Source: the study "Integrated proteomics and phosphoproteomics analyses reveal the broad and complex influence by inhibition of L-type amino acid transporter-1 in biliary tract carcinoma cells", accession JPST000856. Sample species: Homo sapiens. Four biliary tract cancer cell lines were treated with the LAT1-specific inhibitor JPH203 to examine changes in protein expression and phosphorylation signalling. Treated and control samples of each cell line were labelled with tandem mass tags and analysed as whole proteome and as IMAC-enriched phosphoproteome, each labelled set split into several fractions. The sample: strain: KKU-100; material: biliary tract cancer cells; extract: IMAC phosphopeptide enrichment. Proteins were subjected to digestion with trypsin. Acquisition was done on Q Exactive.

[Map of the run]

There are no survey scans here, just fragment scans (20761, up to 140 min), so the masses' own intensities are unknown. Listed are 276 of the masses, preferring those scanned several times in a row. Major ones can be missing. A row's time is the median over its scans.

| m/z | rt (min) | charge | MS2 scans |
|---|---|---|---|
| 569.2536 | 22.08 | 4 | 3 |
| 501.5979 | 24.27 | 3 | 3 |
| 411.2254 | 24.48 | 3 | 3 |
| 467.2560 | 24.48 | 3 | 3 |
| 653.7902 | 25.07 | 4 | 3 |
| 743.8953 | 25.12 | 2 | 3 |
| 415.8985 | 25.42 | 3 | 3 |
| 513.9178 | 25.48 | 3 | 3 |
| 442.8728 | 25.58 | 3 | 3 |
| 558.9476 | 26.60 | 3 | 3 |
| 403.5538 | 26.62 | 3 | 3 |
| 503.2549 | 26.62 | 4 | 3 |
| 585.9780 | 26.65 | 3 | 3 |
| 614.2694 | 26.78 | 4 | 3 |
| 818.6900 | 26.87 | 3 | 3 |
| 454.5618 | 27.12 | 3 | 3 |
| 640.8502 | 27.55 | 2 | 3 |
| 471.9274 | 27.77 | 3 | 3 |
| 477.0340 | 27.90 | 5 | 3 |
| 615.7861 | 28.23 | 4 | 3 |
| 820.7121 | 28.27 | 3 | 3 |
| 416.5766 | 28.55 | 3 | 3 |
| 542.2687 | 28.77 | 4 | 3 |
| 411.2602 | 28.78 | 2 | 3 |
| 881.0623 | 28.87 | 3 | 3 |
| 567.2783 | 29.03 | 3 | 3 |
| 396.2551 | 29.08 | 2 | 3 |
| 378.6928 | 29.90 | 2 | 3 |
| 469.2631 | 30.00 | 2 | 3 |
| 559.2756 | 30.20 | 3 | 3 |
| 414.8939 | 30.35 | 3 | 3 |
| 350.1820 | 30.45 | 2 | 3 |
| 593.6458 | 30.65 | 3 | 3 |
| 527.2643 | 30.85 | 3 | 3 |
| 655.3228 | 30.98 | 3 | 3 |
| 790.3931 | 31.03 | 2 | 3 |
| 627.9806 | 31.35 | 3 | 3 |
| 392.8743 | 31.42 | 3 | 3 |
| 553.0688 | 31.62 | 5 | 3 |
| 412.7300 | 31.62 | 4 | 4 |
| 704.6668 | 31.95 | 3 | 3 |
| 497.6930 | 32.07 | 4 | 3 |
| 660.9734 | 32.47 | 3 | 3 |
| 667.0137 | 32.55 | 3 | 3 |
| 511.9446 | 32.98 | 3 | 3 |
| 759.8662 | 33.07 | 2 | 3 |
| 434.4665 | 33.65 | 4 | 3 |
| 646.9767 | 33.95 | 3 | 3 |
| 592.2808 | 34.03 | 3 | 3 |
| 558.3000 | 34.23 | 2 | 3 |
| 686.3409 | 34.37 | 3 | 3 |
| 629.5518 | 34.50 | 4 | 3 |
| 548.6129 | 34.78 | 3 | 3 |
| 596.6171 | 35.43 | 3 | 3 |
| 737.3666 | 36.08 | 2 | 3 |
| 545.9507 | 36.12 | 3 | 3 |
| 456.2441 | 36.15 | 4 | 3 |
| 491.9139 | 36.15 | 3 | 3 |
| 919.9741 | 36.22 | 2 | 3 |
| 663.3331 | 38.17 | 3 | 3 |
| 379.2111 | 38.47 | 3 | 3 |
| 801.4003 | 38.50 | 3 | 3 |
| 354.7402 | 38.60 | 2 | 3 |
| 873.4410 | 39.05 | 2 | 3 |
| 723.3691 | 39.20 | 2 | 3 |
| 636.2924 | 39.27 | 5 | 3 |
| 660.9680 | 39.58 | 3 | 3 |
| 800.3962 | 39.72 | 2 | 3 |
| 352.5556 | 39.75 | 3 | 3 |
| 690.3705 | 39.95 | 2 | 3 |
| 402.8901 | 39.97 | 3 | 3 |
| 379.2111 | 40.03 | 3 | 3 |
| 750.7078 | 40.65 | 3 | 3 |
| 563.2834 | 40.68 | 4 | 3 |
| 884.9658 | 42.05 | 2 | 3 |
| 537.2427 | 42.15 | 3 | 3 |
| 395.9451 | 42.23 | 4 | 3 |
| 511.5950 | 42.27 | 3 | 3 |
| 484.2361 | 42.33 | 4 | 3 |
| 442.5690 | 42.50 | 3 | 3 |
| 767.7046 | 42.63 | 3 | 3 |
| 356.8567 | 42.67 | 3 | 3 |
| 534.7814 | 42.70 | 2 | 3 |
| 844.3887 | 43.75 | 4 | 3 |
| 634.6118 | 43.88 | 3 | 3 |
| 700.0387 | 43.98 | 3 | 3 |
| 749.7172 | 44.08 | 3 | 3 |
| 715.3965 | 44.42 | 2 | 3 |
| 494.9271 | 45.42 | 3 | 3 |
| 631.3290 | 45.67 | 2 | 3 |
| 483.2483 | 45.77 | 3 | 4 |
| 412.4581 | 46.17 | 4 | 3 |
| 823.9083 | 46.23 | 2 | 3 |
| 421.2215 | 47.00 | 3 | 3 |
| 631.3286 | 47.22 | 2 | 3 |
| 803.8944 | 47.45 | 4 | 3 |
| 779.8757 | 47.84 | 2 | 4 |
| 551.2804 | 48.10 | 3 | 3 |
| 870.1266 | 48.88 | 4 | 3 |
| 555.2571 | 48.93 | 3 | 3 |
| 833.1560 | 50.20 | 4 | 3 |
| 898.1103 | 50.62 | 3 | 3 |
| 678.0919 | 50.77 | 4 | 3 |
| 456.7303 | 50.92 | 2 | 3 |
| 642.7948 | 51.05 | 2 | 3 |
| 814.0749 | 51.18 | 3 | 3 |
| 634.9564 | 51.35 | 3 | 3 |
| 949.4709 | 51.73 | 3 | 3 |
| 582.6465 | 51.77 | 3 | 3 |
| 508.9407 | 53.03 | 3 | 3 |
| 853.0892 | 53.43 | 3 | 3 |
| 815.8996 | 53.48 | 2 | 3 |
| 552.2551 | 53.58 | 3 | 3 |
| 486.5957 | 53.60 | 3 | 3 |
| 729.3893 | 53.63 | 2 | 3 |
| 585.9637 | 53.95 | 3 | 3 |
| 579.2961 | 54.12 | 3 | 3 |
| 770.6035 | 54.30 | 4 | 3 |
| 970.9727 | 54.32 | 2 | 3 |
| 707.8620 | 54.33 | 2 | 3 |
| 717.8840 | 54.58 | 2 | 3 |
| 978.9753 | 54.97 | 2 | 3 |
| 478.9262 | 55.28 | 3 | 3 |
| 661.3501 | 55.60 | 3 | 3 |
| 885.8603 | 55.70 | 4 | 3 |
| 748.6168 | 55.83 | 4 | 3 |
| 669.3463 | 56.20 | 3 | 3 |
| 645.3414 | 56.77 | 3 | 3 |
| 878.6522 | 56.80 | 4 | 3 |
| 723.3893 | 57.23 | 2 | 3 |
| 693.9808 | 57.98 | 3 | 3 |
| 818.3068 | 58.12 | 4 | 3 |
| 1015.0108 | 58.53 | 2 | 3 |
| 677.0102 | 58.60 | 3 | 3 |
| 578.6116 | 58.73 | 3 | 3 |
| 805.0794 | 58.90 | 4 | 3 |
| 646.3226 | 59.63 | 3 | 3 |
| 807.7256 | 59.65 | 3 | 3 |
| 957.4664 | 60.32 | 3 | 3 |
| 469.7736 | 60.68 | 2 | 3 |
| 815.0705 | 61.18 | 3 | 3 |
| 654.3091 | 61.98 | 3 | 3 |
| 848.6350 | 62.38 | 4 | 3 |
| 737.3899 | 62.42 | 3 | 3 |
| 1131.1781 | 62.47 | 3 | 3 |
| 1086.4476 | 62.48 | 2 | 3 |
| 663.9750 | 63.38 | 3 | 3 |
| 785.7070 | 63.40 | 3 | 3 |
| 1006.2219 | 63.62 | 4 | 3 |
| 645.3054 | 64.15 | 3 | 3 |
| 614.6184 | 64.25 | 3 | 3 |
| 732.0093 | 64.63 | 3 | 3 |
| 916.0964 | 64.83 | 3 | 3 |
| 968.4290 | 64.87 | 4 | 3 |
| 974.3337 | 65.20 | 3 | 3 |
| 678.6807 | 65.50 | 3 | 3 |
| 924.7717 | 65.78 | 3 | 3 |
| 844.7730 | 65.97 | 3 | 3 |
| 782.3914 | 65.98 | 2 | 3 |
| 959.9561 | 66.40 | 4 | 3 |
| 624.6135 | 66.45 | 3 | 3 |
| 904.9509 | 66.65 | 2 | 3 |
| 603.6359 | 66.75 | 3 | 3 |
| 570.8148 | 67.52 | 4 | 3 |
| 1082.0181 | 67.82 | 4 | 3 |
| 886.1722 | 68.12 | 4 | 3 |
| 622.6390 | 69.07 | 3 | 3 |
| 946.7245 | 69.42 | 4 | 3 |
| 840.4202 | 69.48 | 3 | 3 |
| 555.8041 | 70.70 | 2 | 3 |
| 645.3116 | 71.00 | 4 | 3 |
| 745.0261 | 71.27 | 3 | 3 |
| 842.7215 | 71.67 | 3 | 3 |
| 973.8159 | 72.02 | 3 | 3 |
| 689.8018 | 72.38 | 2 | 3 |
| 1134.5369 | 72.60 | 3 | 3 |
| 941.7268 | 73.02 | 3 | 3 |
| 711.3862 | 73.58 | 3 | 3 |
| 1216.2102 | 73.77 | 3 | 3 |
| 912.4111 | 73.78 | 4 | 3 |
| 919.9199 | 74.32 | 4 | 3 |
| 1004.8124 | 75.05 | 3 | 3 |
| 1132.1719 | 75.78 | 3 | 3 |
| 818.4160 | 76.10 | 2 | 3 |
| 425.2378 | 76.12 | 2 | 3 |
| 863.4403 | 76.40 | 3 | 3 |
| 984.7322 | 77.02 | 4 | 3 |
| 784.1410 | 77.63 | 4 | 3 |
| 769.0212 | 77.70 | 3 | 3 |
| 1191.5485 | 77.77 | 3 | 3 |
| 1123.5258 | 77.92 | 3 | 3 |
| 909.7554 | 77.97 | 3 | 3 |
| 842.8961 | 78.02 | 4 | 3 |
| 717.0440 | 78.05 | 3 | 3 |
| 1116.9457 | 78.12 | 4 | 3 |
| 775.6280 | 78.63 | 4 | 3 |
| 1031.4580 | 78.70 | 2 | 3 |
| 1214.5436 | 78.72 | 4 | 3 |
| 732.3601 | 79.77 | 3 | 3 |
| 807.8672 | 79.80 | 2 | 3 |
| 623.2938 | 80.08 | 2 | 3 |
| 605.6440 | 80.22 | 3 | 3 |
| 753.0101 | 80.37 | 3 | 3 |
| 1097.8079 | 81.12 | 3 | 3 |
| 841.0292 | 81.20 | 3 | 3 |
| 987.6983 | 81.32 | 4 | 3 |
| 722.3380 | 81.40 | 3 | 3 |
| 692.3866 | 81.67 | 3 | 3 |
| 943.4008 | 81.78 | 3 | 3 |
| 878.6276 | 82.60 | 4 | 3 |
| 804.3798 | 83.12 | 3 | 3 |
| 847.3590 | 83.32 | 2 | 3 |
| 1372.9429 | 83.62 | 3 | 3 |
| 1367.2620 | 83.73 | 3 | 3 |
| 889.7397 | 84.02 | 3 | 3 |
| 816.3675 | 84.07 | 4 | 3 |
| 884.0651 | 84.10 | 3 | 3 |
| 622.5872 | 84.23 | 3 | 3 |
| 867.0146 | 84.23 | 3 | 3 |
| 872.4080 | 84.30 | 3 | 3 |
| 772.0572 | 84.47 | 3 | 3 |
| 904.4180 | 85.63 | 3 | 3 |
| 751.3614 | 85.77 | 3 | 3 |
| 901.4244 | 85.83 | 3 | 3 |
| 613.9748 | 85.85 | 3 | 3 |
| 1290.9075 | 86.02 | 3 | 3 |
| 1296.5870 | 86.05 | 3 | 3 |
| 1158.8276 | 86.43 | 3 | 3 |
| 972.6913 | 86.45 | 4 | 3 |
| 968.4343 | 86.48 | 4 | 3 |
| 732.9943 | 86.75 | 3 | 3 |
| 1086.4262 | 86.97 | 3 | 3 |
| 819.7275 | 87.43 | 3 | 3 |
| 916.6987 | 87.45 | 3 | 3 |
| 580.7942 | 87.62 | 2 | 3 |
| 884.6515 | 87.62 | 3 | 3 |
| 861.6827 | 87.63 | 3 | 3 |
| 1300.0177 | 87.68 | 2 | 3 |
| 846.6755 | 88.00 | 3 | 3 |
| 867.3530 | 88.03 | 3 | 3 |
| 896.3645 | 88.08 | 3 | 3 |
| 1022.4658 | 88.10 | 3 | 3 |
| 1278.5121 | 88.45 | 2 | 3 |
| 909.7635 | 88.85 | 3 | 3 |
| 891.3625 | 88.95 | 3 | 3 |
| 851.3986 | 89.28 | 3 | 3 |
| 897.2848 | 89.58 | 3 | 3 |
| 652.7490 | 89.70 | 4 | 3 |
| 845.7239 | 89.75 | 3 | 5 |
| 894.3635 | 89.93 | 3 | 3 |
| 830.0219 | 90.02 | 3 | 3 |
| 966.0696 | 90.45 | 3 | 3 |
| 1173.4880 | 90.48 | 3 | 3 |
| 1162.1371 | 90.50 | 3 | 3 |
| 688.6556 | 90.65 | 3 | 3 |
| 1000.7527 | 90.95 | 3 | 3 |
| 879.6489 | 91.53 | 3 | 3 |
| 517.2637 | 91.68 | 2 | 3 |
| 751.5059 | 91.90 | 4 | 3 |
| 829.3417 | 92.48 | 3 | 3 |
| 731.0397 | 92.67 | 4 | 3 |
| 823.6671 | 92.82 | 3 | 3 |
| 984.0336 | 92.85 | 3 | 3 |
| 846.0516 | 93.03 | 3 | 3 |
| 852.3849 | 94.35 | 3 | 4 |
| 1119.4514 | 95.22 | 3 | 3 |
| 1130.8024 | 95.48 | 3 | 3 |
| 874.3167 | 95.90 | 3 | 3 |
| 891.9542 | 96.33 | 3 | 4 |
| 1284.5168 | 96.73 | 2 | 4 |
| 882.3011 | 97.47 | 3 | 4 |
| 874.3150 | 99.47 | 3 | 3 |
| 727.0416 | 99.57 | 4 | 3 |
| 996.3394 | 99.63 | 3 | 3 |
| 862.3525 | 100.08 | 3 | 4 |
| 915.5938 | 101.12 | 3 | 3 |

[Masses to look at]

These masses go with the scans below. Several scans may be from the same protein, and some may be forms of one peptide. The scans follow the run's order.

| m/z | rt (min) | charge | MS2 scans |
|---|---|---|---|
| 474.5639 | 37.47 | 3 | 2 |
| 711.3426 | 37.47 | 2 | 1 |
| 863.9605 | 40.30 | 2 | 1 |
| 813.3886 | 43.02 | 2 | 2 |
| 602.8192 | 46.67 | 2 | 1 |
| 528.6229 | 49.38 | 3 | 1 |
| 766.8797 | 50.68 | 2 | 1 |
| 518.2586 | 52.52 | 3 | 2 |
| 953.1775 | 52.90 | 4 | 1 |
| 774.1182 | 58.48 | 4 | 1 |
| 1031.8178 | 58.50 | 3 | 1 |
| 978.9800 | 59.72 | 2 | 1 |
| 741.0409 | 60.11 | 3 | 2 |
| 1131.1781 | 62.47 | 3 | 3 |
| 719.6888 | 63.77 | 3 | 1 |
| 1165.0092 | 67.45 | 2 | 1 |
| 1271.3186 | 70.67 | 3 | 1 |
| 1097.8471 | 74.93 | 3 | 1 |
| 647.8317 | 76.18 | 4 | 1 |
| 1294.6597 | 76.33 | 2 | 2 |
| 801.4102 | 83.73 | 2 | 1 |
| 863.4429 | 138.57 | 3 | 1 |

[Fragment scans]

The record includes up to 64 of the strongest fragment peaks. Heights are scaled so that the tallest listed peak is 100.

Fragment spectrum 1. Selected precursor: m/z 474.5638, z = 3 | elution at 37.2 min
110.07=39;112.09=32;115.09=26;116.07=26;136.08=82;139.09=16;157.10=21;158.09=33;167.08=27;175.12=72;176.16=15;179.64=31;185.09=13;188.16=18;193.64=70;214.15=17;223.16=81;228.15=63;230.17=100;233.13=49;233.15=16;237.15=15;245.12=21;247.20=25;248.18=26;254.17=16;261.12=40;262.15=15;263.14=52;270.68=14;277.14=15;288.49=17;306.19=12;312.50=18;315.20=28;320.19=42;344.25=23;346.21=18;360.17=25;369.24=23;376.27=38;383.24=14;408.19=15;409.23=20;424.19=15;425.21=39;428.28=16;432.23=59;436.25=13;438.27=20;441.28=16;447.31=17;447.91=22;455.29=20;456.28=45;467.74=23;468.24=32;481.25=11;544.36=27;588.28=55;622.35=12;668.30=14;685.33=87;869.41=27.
Fragment matches: 175.12: y1, 262.15: y2, 425.21: y3, 588.28: y4, 685.33: y5, 869.41: y7, 193.64: b1²⁺, 277.14: b2²⁺, 158.09: y1-NH3, 245.12: y2-NH3, 408.19: y3-NH3, 668.30: y5-NH3, 455.29: b2-H3PO4, 228.15: b2-H3PO4²⁺, 320.19: b4-H3PO4²⁺, 360.17: b4-H2O²⁺, 424.19: internal PYY, 112.09: imm R-NH3, 136.08: imm Y, 230.17: whole tag
Proposed peptides:
1. [+229.1629]-RS[+79.9663]PSPYYSR [0.90]
2. [+229.1629]-RSPS[+79.9663]PYYSR [0.10]
Protein: Transformer-2 protein homolog alpha (TRA2A, Q13595) (or a close relative)

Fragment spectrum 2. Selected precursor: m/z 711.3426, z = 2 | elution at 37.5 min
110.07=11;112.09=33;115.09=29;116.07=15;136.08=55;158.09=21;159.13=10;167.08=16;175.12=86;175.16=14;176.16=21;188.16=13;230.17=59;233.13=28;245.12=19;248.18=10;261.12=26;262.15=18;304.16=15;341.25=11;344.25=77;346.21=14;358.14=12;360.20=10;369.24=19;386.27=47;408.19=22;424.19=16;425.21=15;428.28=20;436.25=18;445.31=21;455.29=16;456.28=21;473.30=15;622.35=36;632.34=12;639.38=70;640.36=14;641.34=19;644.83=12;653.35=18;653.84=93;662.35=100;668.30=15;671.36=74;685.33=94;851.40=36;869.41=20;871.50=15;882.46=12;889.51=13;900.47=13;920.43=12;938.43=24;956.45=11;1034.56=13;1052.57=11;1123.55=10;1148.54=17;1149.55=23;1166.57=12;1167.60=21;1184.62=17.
The same neutral mass as scan 1, at another charge and at about the same time. A modification may sit on another residue here, which would move the fragments between the two sites. The peaks in common include that scan's y1, y2, y3 and y5.
Fragment matches: 175.12: y1, 262.15: y2, 425.21: y3, 685.33: y5, 386.27: b1, 473.30: b2, 158.09: y1-NH3, 245.12: y2-NH3, 408.19: y3-NH3, 668.30: y5-NH3, 851.40: y7-H3PO4, 938.43: y8-H3PO4, 455.29: b2-H2O, 456.28: b2-NH3, 639.38: b4-H3PO4, 445.31: a2, 662.35: prec-H3PO4²⁺, 233.13: internal PY-CO, 261.12: internal PY, 424.19: internal PYY, 112.09: imm R-NH3, 136.08: imm Y, 230.17: whole tag
Proposed peptides:
1. [+229.1629]-RSPS[+79.9663]PYYSR [0.80]
2. [+229.1629]-RS[+79.9663]PSPYYSR [0.15]
Protein: Transformer-2 protein homolog alpha (TRA2A, Q13595) (or a close relative)

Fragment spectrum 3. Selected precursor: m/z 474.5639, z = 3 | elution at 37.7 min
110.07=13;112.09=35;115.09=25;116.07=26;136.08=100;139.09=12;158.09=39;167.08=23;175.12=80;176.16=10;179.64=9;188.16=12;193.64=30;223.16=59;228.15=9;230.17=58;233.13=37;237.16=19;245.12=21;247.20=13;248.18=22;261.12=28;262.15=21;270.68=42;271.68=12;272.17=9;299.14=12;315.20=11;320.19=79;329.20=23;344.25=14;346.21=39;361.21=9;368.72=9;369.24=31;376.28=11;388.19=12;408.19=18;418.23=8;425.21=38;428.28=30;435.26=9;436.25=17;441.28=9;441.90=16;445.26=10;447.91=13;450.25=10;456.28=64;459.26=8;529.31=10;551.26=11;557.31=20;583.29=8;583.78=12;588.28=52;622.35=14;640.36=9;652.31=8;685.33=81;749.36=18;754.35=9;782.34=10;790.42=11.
The same precursor as scan 1. A modification may sit on another residue here, which would move the fragments between the two sites. Shared peaks include that scan's b1²⁺, y1, y2, y3, y4 and y5.
Fragment matches: 175.12: y1, 262.15: y2, 425.21: y3, 588.28: y4, 685.33: y5, 193.64: b1²⁺, 237.16: b2²⁺, 158.09: y1-NH3, 245.12: y2-NH3, 408.19: y3-NH3, 754.35: y6-H3PO4, 456.28: b2-NH3, 228.15: b2-H2O²⁺, 320.19: b4-H3PO4²⁺, 368.72: b5-H3PO4²⁺, 450.25: b6-H3PO4²⁺, 441.90: prec-H3PO4³⁺, 233.13: internal PY-CO, 261.12: internal PY, 112.09: imm R-NH3, 136.08: imm Y, 230.17: whole tag
Proposed peptides:
1. [+229.1629]-RSPS[+79.9663]PYYSR [0.98]
Protein: Transformer-2 protein homolog alpha (TRA2A, Q13595) (or a close relative)

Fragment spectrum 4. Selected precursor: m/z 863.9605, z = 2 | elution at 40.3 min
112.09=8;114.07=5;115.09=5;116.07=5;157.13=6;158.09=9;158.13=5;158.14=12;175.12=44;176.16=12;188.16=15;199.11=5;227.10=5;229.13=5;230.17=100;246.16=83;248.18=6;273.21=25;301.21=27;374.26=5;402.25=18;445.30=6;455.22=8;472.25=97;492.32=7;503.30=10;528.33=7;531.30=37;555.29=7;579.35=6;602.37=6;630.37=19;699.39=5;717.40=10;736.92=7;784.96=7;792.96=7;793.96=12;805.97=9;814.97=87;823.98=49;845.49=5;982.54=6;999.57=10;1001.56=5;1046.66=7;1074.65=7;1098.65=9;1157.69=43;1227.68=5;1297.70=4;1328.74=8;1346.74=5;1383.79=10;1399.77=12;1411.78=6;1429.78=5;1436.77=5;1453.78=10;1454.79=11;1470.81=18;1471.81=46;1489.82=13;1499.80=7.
Fragment matches: 175.12: y1, 246.16: y2, 472.25: y4, 301.21: b1, 402.25: b2, 531.30: b3, 630.37: b4, 717.40: b5, 1074.65: b6, 158.09: y1-NH3, 229.13: y2-NH3, 455.22: y4-NH3, 555.29: y5-H3PO4, 999.57: y7-H3PO4, 1098.65: y8-H3PO4, 1227.68: y9-H3PO4, 1328.74: y10-H3PO4, 699.39: b5-H2O, 1157.69: b7-H3PO4, 579.35: b7-H3PO4²⁺, 1383.79: b9-H3PO4, 273.21: a1, 374.26: a2, 503.30: a3, 602.37: a4, 1046.66: a6, 814.97: prec-H3PO4²⁺, 199.11: internal PE-CO, 227.10: internal PE, 445.30: internal SK[+229.1629], 112.09: imm R-NH3, 230.17: whole tag
Proposed peptides:
1. [+229.1629]-ATEVSK[+229.1629]T[+79.9663]PEAR [0.99]
Protein: Melanoma-associated antigen D2 (MAGED2, Q9UNF1)

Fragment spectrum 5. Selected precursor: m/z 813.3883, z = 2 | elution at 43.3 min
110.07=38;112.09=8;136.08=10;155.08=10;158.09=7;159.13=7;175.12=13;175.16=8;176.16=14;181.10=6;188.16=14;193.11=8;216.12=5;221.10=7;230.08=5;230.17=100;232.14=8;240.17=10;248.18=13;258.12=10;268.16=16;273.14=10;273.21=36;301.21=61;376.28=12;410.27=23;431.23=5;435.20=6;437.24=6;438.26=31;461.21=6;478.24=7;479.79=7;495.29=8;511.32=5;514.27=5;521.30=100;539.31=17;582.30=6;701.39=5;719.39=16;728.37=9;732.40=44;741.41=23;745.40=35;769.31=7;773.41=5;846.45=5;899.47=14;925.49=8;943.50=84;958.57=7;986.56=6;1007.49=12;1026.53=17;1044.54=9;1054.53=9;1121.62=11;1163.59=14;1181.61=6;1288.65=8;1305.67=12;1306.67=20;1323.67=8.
Fragment matches: 175.12: y1, 232.14: y2, 1007.49: y9, 301.21: b1, 438.26: b2, 158.09: y1-NH3, 478.24: y4-CH4SO, 745.40: y7-CH4SO, 846.45: y8-CH4SO, 943.50: y9-CH4SO, 521.30: b3-H3PO4, 437.24: b7-H3PO4²⁺, 986.56: b8-H3PO4, 273.21: a1, 410.27: a2, 268.16: internal PGI, 431.23: internal PGIY, 110.07: imm H, 112.09: imm R-NH3, 136.08: imm Y, 230.17: whole tag
Proposed peptides:
1. [+229.1629]-AHT[+79.9663]PTPGIYM[+15.9949]GR [0.30]
2. [+229.1629]-AHTPT[+79.9663]PGIYM[+15.9949]GR [0.20]
Protein: Transformer-2 protein homolog alpha (TRA2A, Q13595), if the peptide is right

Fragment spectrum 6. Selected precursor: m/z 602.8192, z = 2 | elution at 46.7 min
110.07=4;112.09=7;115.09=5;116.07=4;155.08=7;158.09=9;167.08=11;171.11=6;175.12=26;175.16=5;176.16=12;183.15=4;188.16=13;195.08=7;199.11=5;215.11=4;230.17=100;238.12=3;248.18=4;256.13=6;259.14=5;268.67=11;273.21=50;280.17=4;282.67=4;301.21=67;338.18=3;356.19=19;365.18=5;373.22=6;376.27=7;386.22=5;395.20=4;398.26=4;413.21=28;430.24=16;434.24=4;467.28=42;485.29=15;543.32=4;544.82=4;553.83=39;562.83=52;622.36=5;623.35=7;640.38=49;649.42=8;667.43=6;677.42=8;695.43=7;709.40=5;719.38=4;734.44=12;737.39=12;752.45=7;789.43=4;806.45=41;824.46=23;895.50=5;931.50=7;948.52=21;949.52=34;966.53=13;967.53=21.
Fragment matches: 175.12: y1, 373.22: y3, 430.24: y4, 543.32: y5, 640.38: y6, 301.21: b1, 398.26: b2, 158.09: y1-NH3, 259.14: y2-NH3, 356.19: y3-NH3, 413.21: y4-NH3, 622.36: y6-H2O, 623.35: y6-NH3, 709.40: y7-H3PO4, 806.45: y8-H3PO4, 467.28: b3-H3PO4, 677.42: b5-H3PO4, 734.44: b6-H3PO4, 273.21: a1, 553.83: prec-H3PO4²⁺, 155.08: internal GP, 171.11: internal LG, 199.11: internal PT, 238.12: internal GPT-H2O, 256.13: internal GPT, 112.09: imm R-NH3, 230.17: whole tag
Proposed peptides:
1. [+229.1629]-APS[+79.9663]PLGPTR [0.99]
Protein: Fanconi anemia core complex-associated protein 100 (FAAP100, Q0VG06)

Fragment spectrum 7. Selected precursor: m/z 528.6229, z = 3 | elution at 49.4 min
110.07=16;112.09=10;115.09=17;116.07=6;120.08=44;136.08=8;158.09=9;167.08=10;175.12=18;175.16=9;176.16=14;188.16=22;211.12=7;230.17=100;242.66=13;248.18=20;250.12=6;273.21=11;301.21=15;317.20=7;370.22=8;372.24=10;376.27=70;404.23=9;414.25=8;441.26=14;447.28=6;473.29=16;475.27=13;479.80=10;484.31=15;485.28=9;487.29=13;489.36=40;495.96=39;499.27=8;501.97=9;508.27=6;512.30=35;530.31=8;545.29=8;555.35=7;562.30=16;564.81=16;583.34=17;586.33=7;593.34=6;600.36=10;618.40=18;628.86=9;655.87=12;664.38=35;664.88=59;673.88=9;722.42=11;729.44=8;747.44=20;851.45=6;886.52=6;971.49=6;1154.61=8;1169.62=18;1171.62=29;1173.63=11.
Fragment matches: 376.27: y1, 489.36: y2, 618.40: y3, 747.44: y4, 301.21: b1, 372.24: b2, 729.44: y4-H2O, 886.52: y5-NH3, 593.34: y9-H3PO4²⁺, 441.26: b3-H3PO4, 512.30: b4-H3PO4, 583.34: b5-H3PO4, 370.22: b6-H3PO4²⁺, 499.27: b8-H3PO4²⁺, 273.21: a1, 495.96: prec-H3PO4³⁺, 112.09: imm R-NH3, 230.17: whole tag
Proposed peptides:
1. [+229.1629]-AAS[+79.9663]AAREELK[+229.1629] [0.99]
Protein: Lamin-B2 (LMNB2, Q03252)

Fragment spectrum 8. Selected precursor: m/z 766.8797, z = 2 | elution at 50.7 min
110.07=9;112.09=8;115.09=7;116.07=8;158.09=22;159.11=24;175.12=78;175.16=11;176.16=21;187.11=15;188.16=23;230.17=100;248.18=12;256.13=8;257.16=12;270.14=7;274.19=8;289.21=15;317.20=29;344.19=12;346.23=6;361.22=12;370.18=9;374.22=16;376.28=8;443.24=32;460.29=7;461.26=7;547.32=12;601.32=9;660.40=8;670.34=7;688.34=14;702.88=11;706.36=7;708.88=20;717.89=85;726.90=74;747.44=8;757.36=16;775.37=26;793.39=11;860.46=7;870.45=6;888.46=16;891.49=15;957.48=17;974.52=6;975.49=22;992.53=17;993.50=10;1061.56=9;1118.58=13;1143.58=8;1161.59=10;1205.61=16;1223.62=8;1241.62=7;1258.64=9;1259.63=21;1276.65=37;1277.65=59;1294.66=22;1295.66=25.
Fragment matches: 175.12: y1, 274.19: y2, 361.22: y3, 460.29: y4, 547.32: y5, 660.40: y6, 747.44: y7, 891.49: y9, 992.53: y10, 317.20: b1, 374.22: b2, 158.09: y1-NH3, 257.16: y2-NH3, 344.19: y3-NH3, 974.52: y10-H2O, 1061.56: y11-H3PO4, 1118.58: y12-H3PO4, 443.24: b3-H3PO4, 601.32: b5-H3PO4, 688.34: b6-H3PO4, 775.37: b7-H3PO4, 888.46: b8-H3PO4, 975.49: b9-H3PO4, 1161.59: b11-H3PO4, 289.21: a1, 346.23: a2, 717.89: prec-H3PO4²⁺, 159.11: internal SV-CO, 187.11: internal SV, 112.09: imm R-NH3, 230.17: whole tag
Proposed peptides:
1. [+229.1629]-SGS[+79.9663]TGSSLSVSVR [0.55]
2. [+229.1629]-SGST[+79.9663]GSSLSVSVR [0.40]
Protein: Brefeldin A-inhibited guanine nucleotide-exchange protein 3 (ARFGEF3, Q5TH69)

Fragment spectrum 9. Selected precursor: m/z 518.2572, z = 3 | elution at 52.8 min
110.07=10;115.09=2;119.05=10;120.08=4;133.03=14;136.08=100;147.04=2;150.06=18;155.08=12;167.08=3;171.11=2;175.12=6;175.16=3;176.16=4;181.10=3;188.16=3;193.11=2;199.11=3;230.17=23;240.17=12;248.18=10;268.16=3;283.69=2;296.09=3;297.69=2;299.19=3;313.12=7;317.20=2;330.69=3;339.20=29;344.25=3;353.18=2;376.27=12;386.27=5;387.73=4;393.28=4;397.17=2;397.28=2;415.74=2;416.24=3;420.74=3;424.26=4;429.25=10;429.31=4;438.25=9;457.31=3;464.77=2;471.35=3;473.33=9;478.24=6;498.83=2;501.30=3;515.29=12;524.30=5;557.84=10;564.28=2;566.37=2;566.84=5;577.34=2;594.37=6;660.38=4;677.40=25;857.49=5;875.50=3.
Fragment matches: 150.06: y1, 313.12: y2, 386.27: b1, 457.31: b2, 594.37: b3, 297.69: b3²⁺, 564.28: b8²⁺, 577.34: b3-NH3, 677.40: b4-H3PO4, 339.20: b4-H3PO4²⁺, 387.73: b5-H3PO4²⁺, 875.50: b6-H3PO4, 438.25: b6-H3PO4²⁺, 478.24: b6-H2O²⁺, 515.29: b8-H3PO4²⁺, 429.31: a2, 566.37: a3, 155.08: internal PG, 171.11: internal GI, 181.10: internal PT-H2O, 199.11: internal PT, 268.16: internal PGI, 353.18: internal PTPG, 110.07: imm H, 136.08: imm Y, 230.17: whole tag
Proposed peptides:
1. [+229.1629]-RAHT[+79.9663]PTPGIYM [0.95]
Protein: Transformer-2 protein homolog alpha (TRA2A, Q13595)

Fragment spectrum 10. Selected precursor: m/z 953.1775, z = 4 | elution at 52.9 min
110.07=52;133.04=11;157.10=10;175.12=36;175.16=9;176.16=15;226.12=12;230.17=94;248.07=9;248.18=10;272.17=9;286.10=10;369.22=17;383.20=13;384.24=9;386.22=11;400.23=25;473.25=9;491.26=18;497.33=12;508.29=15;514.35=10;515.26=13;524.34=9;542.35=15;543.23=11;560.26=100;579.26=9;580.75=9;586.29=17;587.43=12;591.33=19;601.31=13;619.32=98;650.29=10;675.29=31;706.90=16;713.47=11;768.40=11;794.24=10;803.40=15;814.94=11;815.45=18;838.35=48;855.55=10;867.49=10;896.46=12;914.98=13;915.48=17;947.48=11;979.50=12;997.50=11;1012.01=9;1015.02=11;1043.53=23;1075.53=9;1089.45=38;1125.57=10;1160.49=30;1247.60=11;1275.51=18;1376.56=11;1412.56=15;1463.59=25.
Fragment matches: 175.12: y1, 400.23: y3, 560.26: y4, 675.29: y5, 838.35: y6, 1089.45: y9, 1160.49: y10, 580.75: y10²⁺, 1275.51: y11, 1376.56: y12, 1463.59: y13, 587.43: b1, 383.20: y3-NH3, 543.23: y4-NH3, 713.47: b3-H3PO4, 1075.53: b16-H3PO4²⁺, 110.07: imm H, 133.04: imm C(cam), 230.17: whole tag
Proposed peptides:
1. [+229.1629]-K[+229.1629]GS[+79.9663]TFRPM[+15.9949]DTDAEEAGVSTDAGGHYDC[+57.0215]PQR [0.65]
2. [+229.1629]-K[+229.1629]GST[+79.9663]FRPM[+15.9949]DTDAEEAGVSTDAGGHYDC[+57.0215]PQR [0.15]
3. [+229.1629]-K[+229.1629]GSTFRPM[+15.9949]DT[+79.9663]DAEEAGVSTDAGGHYDC[+57.0215]PQR [0.05]
Protein: Discoidin, CUB and LCCL domain-containing protein 1 (DCBLD1, Q8N8Z6)

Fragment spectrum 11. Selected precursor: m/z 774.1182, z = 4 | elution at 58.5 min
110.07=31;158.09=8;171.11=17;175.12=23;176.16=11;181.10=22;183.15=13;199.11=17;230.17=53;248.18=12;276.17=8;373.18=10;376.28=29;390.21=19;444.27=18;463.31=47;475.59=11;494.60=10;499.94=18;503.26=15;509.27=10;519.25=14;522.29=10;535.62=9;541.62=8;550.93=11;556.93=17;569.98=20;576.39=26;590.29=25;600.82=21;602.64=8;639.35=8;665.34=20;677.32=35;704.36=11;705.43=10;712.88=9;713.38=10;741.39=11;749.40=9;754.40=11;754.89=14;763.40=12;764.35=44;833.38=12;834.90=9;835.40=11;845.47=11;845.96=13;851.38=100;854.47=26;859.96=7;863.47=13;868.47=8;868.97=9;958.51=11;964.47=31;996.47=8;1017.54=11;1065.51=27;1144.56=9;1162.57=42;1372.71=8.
Fragment matches: 175.12: y1, 276.17: y2, 390.21: y3, 519.25: y4, 590.29: y5, 677.32: y6, 764.35: y7, 851.38: y8, 964.47: y9, 1065.51: y10, 1162.57: y11, 1372.71: y13, 522.29: b7²⁺, 835.40: b20³⁺, 158.09: y1-NH3, 373.18: y3-NH3, 833.38: y8-H2O, 1144.56: y11-H2O, 230.17: whole tag
Proposed peptides:
1. [+229.1629]-LREQGTESRSS[+79.9663]T[+79.9663]PLPTISSSAENTR [0.25]
2. [+229.1629]-LREQGTESRS[+79.9663]ST[+79.9663]PLPTISSSAENTR [0.25]
3. [+229.1629]-LREQGTES[+79.9663]RSST[+79.9663]PLPTISSSAENTR [0.20]
4. [+229.1629]-LREQGTESRS[+79.9663]S[+79.9663]TPLPTISSSAENTR [0.05]
Protein: Lamina-associated polypeptide 2, isoforms beta/gamma (TMPO, P42167), if the peptide is right

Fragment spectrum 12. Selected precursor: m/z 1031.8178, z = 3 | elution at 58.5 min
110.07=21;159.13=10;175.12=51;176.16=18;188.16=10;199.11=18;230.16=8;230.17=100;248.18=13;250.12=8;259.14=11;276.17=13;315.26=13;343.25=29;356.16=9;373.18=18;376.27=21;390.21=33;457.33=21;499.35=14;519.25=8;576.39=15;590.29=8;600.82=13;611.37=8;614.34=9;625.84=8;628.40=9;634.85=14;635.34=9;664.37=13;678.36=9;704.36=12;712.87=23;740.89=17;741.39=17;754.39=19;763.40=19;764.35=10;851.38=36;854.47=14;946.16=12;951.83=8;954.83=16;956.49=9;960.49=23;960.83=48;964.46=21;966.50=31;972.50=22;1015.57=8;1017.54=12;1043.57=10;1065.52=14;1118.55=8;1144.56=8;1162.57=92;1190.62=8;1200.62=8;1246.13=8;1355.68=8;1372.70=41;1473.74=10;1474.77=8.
Fragment matches: 175.12: y1, 276.17: y2, 390.21: y3, 519.25: y4, 590.29: y5, 764.35: y7, 851.38: y8, 964.46: y9, 1065.52: y10, 1162.57: y11, 1372.70: y13, 343.25: b1, 499.35: b2, 628.40: b3, 1043.57: b7, 259.14: y2-NH3, 373.18: y3-NH3, 1144.56: y11-H2O, 1355.68: y13-NH3, 611.37: b3-NH3, 634.85: b9-H3PO4²⁺, 678.36: b10-H3PO4²⁺, 315.26: a1, 1015.57: a7, 199.11: internal PT, 230.17: whole tag
Proposed peptides:
1. [+229.1629]-LREQGTES[+79.9663]RSST[+79.9663]PLPTISSSAENTR [0.35]
2. [+229.1629]-LREQGTES[+79.9663]RSS[+79.9663]TPLPTISSSAENTR [0.30]
3. [+229.1629]-LREQGTESRS[+79.9663]S[+79.9663]TPLPTISSSAENTR [0.10]
4. [+229.1629]-LREQGTESRS[+79.9663]ST[+79.9663]PLPTISSSAENTR [0.05]
Protein: Lamina-associated polypeptide 2, isoforms beta/gamma (TMPO, P42167), if the peptide is right

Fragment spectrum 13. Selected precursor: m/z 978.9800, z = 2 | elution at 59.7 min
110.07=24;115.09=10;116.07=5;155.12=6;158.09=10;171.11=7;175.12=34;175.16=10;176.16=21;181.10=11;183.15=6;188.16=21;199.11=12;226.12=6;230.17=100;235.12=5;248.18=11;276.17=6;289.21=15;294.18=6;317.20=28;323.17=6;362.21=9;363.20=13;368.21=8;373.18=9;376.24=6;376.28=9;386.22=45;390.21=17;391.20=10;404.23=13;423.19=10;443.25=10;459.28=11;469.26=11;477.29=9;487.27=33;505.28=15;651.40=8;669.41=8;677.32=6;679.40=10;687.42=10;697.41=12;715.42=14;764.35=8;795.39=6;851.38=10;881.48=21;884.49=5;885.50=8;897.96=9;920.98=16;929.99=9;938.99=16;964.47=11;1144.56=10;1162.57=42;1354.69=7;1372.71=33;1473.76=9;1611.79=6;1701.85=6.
Fragment matches: 175.12: y1, 276.17: y2, 390.21: y3, 677.32: y6, 764.35: y7, 851.38: y8, 964.47: y9, 1162.57: y11, 1372.71: y13, 317.20: b1, 404.23: b2, 795.39: b5, 158.09: y1-NH3, 373.18: y3-NH3, 1144.56: y11-H2O, 1354.69: y13-H2O, 386.22: b2-H2O, 487.27: b3-H3PO4, 697.41: b5-H3PO4, 289.21: a1, 376.24: a2, 929.99: prec-H3PO4²⁺, 171.11: internal PT-CO, 181.10: internal PT-H2O, 199.11: internal PT, 230.17: whole tag
Proposed peptides:
1. [+229.1629]-SST[+79.9663]PLPTISSSAENTR [0.85]
2. [+229.1629]-SS[+79.9663]TPLPTISSSAENTR [0.10]
Protein: Lamina-associated polypeptide 2, isoforms beta/gamma (TMPO, P42167)

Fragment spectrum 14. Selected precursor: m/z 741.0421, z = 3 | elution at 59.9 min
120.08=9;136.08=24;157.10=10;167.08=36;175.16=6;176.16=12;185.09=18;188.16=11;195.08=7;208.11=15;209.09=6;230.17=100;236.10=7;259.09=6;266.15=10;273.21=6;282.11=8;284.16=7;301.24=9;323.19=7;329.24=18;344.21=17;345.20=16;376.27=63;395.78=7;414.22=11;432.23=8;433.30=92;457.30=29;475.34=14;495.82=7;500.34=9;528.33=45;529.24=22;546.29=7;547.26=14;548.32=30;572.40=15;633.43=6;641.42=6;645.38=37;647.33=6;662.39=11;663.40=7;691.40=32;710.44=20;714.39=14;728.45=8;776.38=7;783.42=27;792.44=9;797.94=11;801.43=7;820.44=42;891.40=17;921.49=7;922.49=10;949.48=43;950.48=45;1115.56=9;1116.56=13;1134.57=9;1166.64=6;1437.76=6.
Fragment matches: 376.27: y1, 395.78: y3²⁺, 495.82: y5²⁺, 662.39: y8²⁺, 797.94: y11²⁺, 345.20: b1, 414.22: b2-H3PO4, 529.24: b3-H3PO4, 120.08: imm F, 230.17: whole tag
Proposed peptides:
1. [+229.1629]-DS[+79.9663]DGVDGFEAEGK[+229.1629]K[+229.1629] [0.90]
Protein: Zinc finger RNA-binding protein (ZFR, Q96KR1)

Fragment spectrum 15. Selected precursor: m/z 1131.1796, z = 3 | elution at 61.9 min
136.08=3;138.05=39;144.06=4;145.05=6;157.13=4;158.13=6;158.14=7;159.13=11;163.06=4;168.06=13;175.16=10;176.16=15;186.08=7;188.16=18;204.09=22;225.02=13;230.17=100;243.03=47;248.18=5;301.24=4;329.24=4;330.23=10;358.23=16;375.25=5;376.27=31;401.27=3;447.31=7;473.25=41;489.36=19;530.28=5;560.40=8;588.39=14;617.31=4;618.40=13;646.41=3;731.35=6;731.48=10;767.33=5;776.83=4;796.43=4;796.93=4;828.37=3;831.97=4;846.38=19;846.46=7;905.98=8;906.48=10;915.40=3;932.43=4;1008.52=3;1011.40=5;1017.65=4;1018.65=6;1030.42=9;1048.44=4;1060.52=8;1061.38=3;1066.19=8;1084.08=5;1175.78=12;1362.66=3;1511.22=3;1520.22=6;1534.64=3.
Fragment matches: 376.27: y1, 489.36: y2, 618.40: y3, 731.48: y4, 1175.78: y6, 588.39: y6²⁺, 831.97: y10²⁺, 358.23: b1, 473.25: b2, 530.28: b3, 617.31: b4, 731.35: b5, 846.38: b6, 1048.44: b8, 828.37: b6-H2O, 915.40: b7-H2O, 1030.42: b8-H2O, 330.23: a1, 136.08: imm Y, 230.17: whole tag
Proposed peptides:
1. [+229.1629]-QN[+0.9840]GSNDSDRY[+79.9663]S[+79.9663]DNEEDSK[+229.1629]IELK[+229.1629] [0.90]
Protein: Lamina-associated polypeptide 2, isoforms beta/gamma (TMPO, P42167)

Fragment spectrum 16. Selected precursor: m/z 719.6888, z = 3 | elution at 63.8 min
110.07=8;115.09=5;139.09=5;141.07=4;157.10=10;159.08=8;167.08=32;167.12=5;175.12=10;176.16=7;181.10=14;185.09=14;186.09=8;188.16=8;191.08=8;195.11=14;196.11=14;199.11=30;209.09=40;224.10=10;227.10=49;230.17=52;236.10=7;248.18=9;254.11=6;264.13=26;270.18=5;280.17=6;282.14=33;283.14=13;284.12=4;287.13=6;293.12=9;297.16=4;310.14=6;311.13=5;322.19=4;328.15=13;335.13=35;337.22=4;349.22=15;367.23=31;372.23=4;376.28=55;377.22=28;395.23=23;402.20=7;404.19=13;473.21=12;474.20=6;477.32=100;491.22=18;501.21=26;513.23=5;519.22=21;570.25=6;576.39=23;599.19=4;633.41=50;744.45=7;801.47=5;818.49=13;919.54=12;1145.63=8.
Fragment matches: nothing assigned
Proposed peptides: not identified

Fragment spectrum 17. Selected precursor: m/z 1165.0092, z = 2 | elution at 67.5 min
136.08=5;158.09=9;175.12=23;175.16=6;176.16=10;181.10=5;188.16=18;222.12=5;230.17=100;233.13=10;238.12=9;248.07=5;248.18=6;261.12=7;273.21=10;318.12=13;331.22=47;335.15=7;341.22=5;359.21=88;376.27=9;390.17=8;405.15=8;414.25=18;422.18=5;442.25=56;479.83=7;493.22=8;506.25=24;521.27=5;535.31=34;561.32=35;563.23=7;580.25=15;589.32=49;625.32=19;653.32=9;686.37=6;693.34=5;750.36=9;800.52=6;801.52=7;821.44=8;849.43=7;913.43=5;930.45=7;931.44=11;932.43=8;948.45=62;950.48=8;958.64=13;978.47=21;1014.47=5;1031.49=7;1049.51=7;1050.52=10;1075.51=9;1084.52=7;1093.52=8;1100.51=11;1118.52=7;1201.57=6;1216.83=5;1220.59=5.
Fragment matches: 175.12: y1, 335.15: y2, 422.18: y3, 493.22: y4, 580.25: y5, 693.34: y6, 948.45: y9, 1049.51: y10, 359.21: b1, 506.25: b2, 653.32: b3, 913.43: b5, 158.09: y1-NH3, 318.12: y2-NH3, 405.15: y3-NH3, 563.23: y5-NH3, 930.45: y9-H2O, 1031.49: y10-H2O, 1118.52: y11-H3PO4, 442.25: b2-CH4SO, 589.32: b3-CH4SO, 686.37: b4-CH4SO, 849.43: b5-CH4SO, 978.47: b6-CH4SO, 331.22: a1, 625.32: a3, 233.13: internal PY-CO, 248.07: internal SC[+57.0215], 261.12: internal PY, 390.17: internal PYE, 136.08: imm Y, 230.17: whole tag
Proposed peptides:
1. [+229.1629]-EM[+15.9949]FPYEAS[+79.9663]TPTGISASC[+57.0215]R [0.50]
2. [+229.1629]-EM[+15.9949]FPYEAST[+79.9663]PTGISASC[+57.0215]R [0.45]
Protein: Lamina-associated polypeptide 2, isoforms beta/gamma (TMPO, P42167)

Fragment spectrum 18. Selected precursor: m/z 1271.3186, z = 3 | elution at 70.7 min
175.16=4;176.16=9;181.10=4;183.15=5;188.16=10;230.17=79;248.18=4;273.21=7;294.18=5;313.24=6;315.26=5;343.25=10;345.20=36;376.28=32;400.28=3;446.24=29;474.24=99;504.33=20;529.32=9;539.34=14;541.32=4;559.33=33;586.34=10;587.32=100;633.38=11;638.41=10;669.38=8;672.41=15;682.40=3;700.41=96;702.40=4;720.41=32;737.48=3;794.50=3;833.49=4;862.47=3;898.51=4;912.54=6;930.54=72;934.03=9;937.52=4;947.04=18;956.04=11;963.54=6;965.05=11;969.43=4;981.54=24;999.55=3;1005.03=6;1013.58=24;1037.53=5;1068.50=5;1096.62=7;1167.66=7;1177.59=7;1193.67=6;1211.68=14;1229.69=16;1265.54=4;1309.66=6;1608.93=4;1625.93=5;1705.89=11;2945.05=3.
Fragment matches: nothing assigned
Proposed peptides: no peptide assigned

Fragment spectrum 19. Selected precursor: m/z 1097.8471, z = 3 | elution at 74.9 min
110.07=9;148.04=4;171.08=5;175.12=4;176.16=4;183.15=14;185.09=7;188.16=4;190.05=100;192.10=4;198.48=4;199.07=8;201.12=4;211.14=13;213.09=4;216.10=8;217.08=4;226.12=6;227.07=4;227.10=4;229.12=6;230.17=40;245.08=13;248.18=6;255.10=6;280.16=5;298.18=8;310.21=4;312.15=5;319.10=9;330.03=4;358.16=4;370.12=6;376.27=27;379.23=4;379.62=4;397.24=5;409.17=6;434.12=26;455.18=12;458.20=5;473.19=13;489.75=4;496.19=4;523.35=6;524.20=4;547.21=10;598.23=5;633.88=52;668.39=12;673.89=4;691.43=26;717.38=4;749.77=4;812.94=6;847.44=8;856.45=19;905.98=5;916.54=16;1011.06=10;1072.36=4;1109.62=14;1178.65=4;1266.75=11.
Fragment matches: nothing assigned
Proposed peptides: not identified

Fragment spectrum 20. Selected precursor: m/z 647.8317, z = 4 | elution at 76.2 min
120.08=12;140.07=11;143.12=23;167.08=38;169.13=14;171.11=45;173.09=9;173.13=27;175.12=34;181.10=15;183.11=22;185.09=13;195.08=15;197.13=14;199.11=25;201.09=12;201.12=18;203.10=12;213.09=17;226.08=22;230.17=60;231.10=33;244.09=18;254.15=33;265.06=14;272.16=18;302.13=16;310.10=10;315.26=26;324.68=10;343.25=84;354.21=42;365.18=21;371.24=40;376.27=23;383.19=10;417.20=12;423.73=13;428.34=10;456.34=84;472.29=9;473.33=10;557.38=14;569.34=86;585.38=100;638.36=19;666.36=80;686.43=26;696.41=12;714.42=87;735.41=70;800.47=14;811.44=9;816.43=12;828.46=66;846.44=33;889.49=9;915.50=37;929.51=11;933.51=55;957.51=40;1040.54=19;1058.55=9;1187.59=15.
Fragment matches: 175.12: y1, 371.24: y3, 472.29: y4, 569.34: y5, 417.20: y7²⁺, 343.25: b1, 456.34: b2, 585.38: b3, 714.42: b4, 828.46: b5, 957.51: b6, 1058.55: b7, 1187.59: b8, 354.21: y3-NH3, 638.36: y6-H3PO4, 735.41: y7-H3PO4, 933.51: y9-H3PO4, 696.41: b4-H2O, 811.44: b5-NH3, 1040.54: b7-H2O, 315.26: a1, 428.34: a2, 557.38: a3, 686.43: a4, 800.47: a5, 929.51: a6, 143.12: internal AV-CO, 169.13: internal VP-CO, 171.11: internal AV, 173.09: internal EA-CO, 173.13: internal VT-CO, 181.10: internal PT-H2O, 183.11: internal VT-H2O, 197.13: internal VP, 199.11: internal PT, 201.09: internal EA, 201.12: internal VT, 203.10: internal ET-CO, 213.09: internal ET-H2O, 226.08: internal EN-H2O, 231.10: internal ET, 244.09: internal EN, 254.15: internal AVT-H2O, 265.06: internal PS[+79.9663], 272.16: internal AVT, 302.13: internal TEA, 230.17: whole tag
Proposed peptides:
1. [+229.1629]-LLEENETEAVTVPTPS[+79.9663]PTPVR [0.99]
Protein: BAR/IMD domain-containing adapter protein 2-like 1 (BAIAP2L1, Q9UHR4)

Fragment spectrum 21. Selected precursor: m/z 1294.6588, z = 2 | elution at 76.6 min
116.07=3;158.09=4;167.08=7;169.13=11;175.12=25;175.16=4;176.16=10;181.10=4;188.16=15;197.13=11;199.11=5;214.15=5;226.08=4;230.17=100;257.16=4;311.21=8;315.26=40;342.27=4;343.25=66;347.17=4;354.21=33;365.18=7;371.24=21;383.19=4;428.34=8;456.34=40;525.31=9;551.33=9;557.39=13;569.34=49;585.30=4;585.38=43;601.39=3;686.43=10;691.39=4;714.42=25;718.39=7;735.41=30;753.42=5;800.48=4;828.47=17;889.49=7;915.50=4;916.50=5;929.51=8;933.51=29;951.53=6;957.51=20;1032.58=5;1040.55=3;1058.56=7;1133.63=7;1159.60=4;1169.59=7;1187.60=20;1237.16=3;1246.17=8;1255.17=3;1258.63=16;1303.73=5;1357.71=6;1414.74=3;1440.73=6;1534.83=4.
Fragment matches: 175.12: y1, 371.24: y3, 569.34: y5, 753.42: y7, 343.25: b1, 456.34: b2, 585.38: b3, 714.42: b4, 828.47: b5, 957.51: b6, 1058.56: b7, 1187.60: b8, 1258.63: b9, 1357.71: b10, 158.09: y1-NH3, 257.16: y2-NH3, 354.21: y3-NH3, 551.33: y5-H2O, 735.41: y7-H2O, 933.51: y9-H3PO4, 1032.58: y10-H3PO4, 1133.63: y11-H3PO4, 1303.73: y13-H3PO4, 1040.55: b7-H2O, 1169.59: b8-H2O, 1440.73: b11-H2O, 315.26: a1, 428.34: a2, 557.39: a3, 686.43: a4, 800.48: a5, 929.51: a6, 1159.60: a8, 169.13: internal VP-CO, 181.10: internal PT-H2O, 197.13: internal VP, 199.11: internal PT, 383.19: internal PSPT, 230.17: whole tag
Proposed peptides:
1. [+229.1629]-LLEENETEAVTVPT[+79.9663]PSPTPVR [0.45]
2. [+229.1629]-LLEENETEAVTVPTPS[+79.9663]PTPVR [0.45]
3. [+229.1629]-LLEENETEAVT[+79.9663]VPTPSPTPVR [0.10]
Protein: BAR/IMD domain-containing adapter protein 2-like 1 (BAIAP2L1, Q9UHR4)

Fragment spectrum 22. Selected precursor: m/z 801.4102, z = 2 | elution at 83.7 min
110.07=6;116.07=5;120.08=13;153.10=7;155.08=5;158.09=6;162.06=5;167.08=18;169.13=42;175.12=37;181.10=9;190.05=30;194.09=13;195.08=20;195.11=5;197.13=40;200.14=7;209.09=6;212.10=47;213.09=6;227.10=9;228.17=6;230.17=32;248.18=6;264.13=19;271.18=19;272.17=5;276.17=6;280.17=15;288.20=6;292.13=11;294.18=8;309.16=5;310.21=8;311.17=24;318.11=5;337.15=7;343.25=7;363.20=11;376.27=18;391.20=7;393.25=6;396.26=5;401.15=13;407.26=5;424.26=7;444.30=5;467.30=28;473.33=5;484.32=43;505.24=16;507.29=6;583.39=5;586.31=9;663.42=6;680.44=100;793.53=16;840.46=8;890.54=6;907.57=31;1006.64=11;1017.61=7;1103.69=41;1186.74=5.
Fragment matches: 175.12: y1, 288.20: y2, 484.32: y4, 583.39: y5, 680.44: y6, 793.53: y7, 907.57: y8, 1006.64: y9, 1103.69: y10, 190.05: b1, 318.11: b2, 158.09: y1-NH3, 271.18: y2-NH3, 467.30: y4-NH3, 663.42: y6-NH3, 890.54: y8-NH3, 1186.74: y11-H3PO4, 401.15: b3-H3PO4, 162.06: a1, 169.13: internal PV-CO, 197.13: internal PV, 294.18: internal PVP, 310.21: internal IPV, 311.17: internal PVN, 393.25: internal PVPV, 407.26: internal IPVP, 424.26: internal PVNI
Proposed peptides:
1. [+42.0106]-M[+15.9949]QT[+79.9663]PVNIPVPVLR [0.99]
Protein: Gem-associated protein 7 (GEMIN7, Q9H840)

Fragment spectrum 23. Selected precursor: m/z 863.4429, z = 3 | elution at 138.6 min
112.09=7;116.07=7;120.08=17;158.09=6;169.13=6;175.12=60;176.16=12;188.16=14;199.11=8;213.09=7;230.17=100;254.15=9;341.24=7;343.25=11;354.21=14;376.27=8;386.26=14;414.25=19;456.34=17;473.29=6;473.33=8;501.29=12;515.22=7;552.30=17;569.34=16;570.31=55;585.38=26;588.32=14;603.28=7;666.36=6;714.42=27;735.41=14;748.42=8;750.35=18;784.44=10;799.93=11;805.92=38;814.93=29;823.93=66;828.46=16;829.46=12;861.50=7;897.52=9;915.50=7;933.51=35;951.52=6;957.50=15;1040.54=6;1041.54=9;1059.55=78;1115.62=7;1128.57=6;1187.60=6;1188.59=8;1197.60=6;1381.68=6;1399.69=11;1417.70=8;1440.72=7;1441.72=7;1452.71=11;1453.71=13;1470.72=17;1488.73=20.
Same neutral mass as scan 20, at another charge, but 62 min later. Recurring here: that scan's b2, b3, b4, b5, b6, b8, y1 and y5.
Fragment matches: 175.12: y1, 569.34: y5, 343.25: b1, 456.34: b2, 585.38: b3, 714.42: b4, 828.46: b5, 957.50: b6, 1187.60: b8, 158.09: y1-NH3, 354.21: y3-NH3, 735.41: y7-H3PO4, 933.51: y9-H3PO4, 1040.54: b7-H2O, 1441.72: b11-NH3, 112.09: imm R-NH3, 230.17: whole tag
Proposed peptides:
1. [+229.1629]-LLEENETEAVTVPTPS[+79.9663]PTPVR [0.85]
2. [+229.1629]-LLEENETEAVTVPT[+79.9663]PSPTPVR [0.10]
Protein: BAR/IMD domain-containing adapter protein 2-like 1 (BAIAP2L1, Q9UHR4)

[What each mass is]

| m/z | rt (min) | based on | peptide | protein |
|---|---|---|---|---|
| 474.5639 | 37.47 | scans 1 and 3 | [+229.1629]-RSPS[+79.9663]PYYSR | TRA2A (or a close relative) |
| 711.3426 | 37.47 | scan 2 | [+229.1629]-RSPS[+79.9663]PYYSR (site uncertain) | TRA2A (or a close relative) |
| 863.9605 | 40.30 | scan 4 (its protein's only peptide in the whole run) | [+229.1629]-ATEVSK[+229.1629]T[+79.9663]PEAR | MAGED2 (rests on one peptide) |
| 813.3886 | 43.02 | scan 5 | [+229.1629]-AHT[+79.9663]PTPGIYM[+15.9949]GR (only a guess) | TRA2A, if the peptide is right |
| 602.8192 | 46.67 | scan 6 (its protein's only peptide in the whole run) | [+229.1629]-APS[+79.9663]PLGPTR | FAAP100 (rests on one peptide) |
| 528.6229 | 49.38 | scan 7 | [+229.1629]-AAS[+79.9663]AAREELK[+229.1629] | LMNB2 |
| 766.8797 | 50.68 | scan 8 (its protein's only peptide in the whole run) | [+229.1629]-SGS[+79.9663]TGSSLSVSVR (site uncertain) | ARFGEF3 (rests on one peptide) |
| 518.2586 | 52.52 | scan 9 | [+229.1629]-RAHT[+79.9663]PTPGIYM | TRA2A |
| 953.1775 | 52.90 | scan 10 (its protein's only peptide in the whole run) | [+229.1629]-K[+229.1629]GS[+79.9663]TFRPM[+15.9949]DTDAEEAGVSTDAGGHYDC[+57.0215]PQR (site uncertain) | DCBLD1 (rests on one peptide) |
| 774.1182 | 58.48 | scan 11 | [+229.1629]-LREQGTESRSS[+79.9663]T[+79.9663]PLPTISSSAENTR (only a guess) | TMPO, if the peptide is right |
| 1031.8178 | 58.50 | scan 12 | [+229.1629]-LREQGTES[+79.9663]RSST[+79.9663]PLPTISSSAENTR (only a guess) | TMPO, if the peptide is right |
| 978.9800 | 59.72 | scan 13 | [+229.1629]-SST[+79.9663]PLPTISSSAENTR (site uncertain) | TMPO |
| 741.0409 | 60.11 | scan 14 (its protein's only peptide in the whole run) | [+229.1629]-DS[+79.9663]DGVDGFEAEGK[+229.1629]K[+229.1629] | ZFR (rests on one peptide) |
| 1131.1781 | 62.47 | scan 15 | [+229.1629]-QN[+0.9840]GSNDSDRY[+79.9663]S[+79.9663]DNEEDSK[+229.1629]IELK[+229.1629] | TMPO |
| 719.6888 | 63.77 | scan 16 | unlabelled | - |
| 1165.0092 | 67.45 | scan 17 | [+229.1629]-EM[+15.9949]FPYEAS[+79.9663]TPTGISASC[+57.0215]R (site uncertain) | TMPO |
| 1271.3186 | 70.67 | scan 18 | unlabelled | - |
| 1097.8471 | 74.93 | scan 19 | unlabelled | - |
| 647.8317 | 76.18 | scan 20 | [+229.1629]-LLEENETEAVTVPTPS[+79.9663]PTPVR | BAIAP2L1 |
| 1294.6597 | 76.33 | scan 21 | [+229.1629]-LLEENETEAVTVPT[+79.9663]PSPTPVR (site uncertain) | BAIAP2L1 |
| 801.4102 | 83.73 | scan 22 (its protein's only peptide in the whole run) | [+42.0106]-M[+15.9949]QT[+79.9663]PVNIPVPVLR | GEMIN7 (rests on one peptide) |
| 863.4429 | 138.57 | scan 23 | [+229.1629]-LLEENETEAVTVPTPS[+79.9663]PTPVR (site uncertain) | BAIAP2L1 |

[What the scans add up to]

- Scans 1, 2, 3 and 9: 2 peptides of Transformer-2 protein homolog alpha (TRA2A, Q13595). These scans cover residues 199-209 and 259-267 of its 282 residues. 1 of the peptides could also come from a close relative. Scan 5 may belong here too.
- Scans 13, 15 and 17: 3 peptides of Lamina-associated polypeptide 2, isoforms beta/gamma (TMPO, P42167). These scans cover residues 158-195 and 347-364 of its 454 residues. Scans 11 and 12 may belong here too.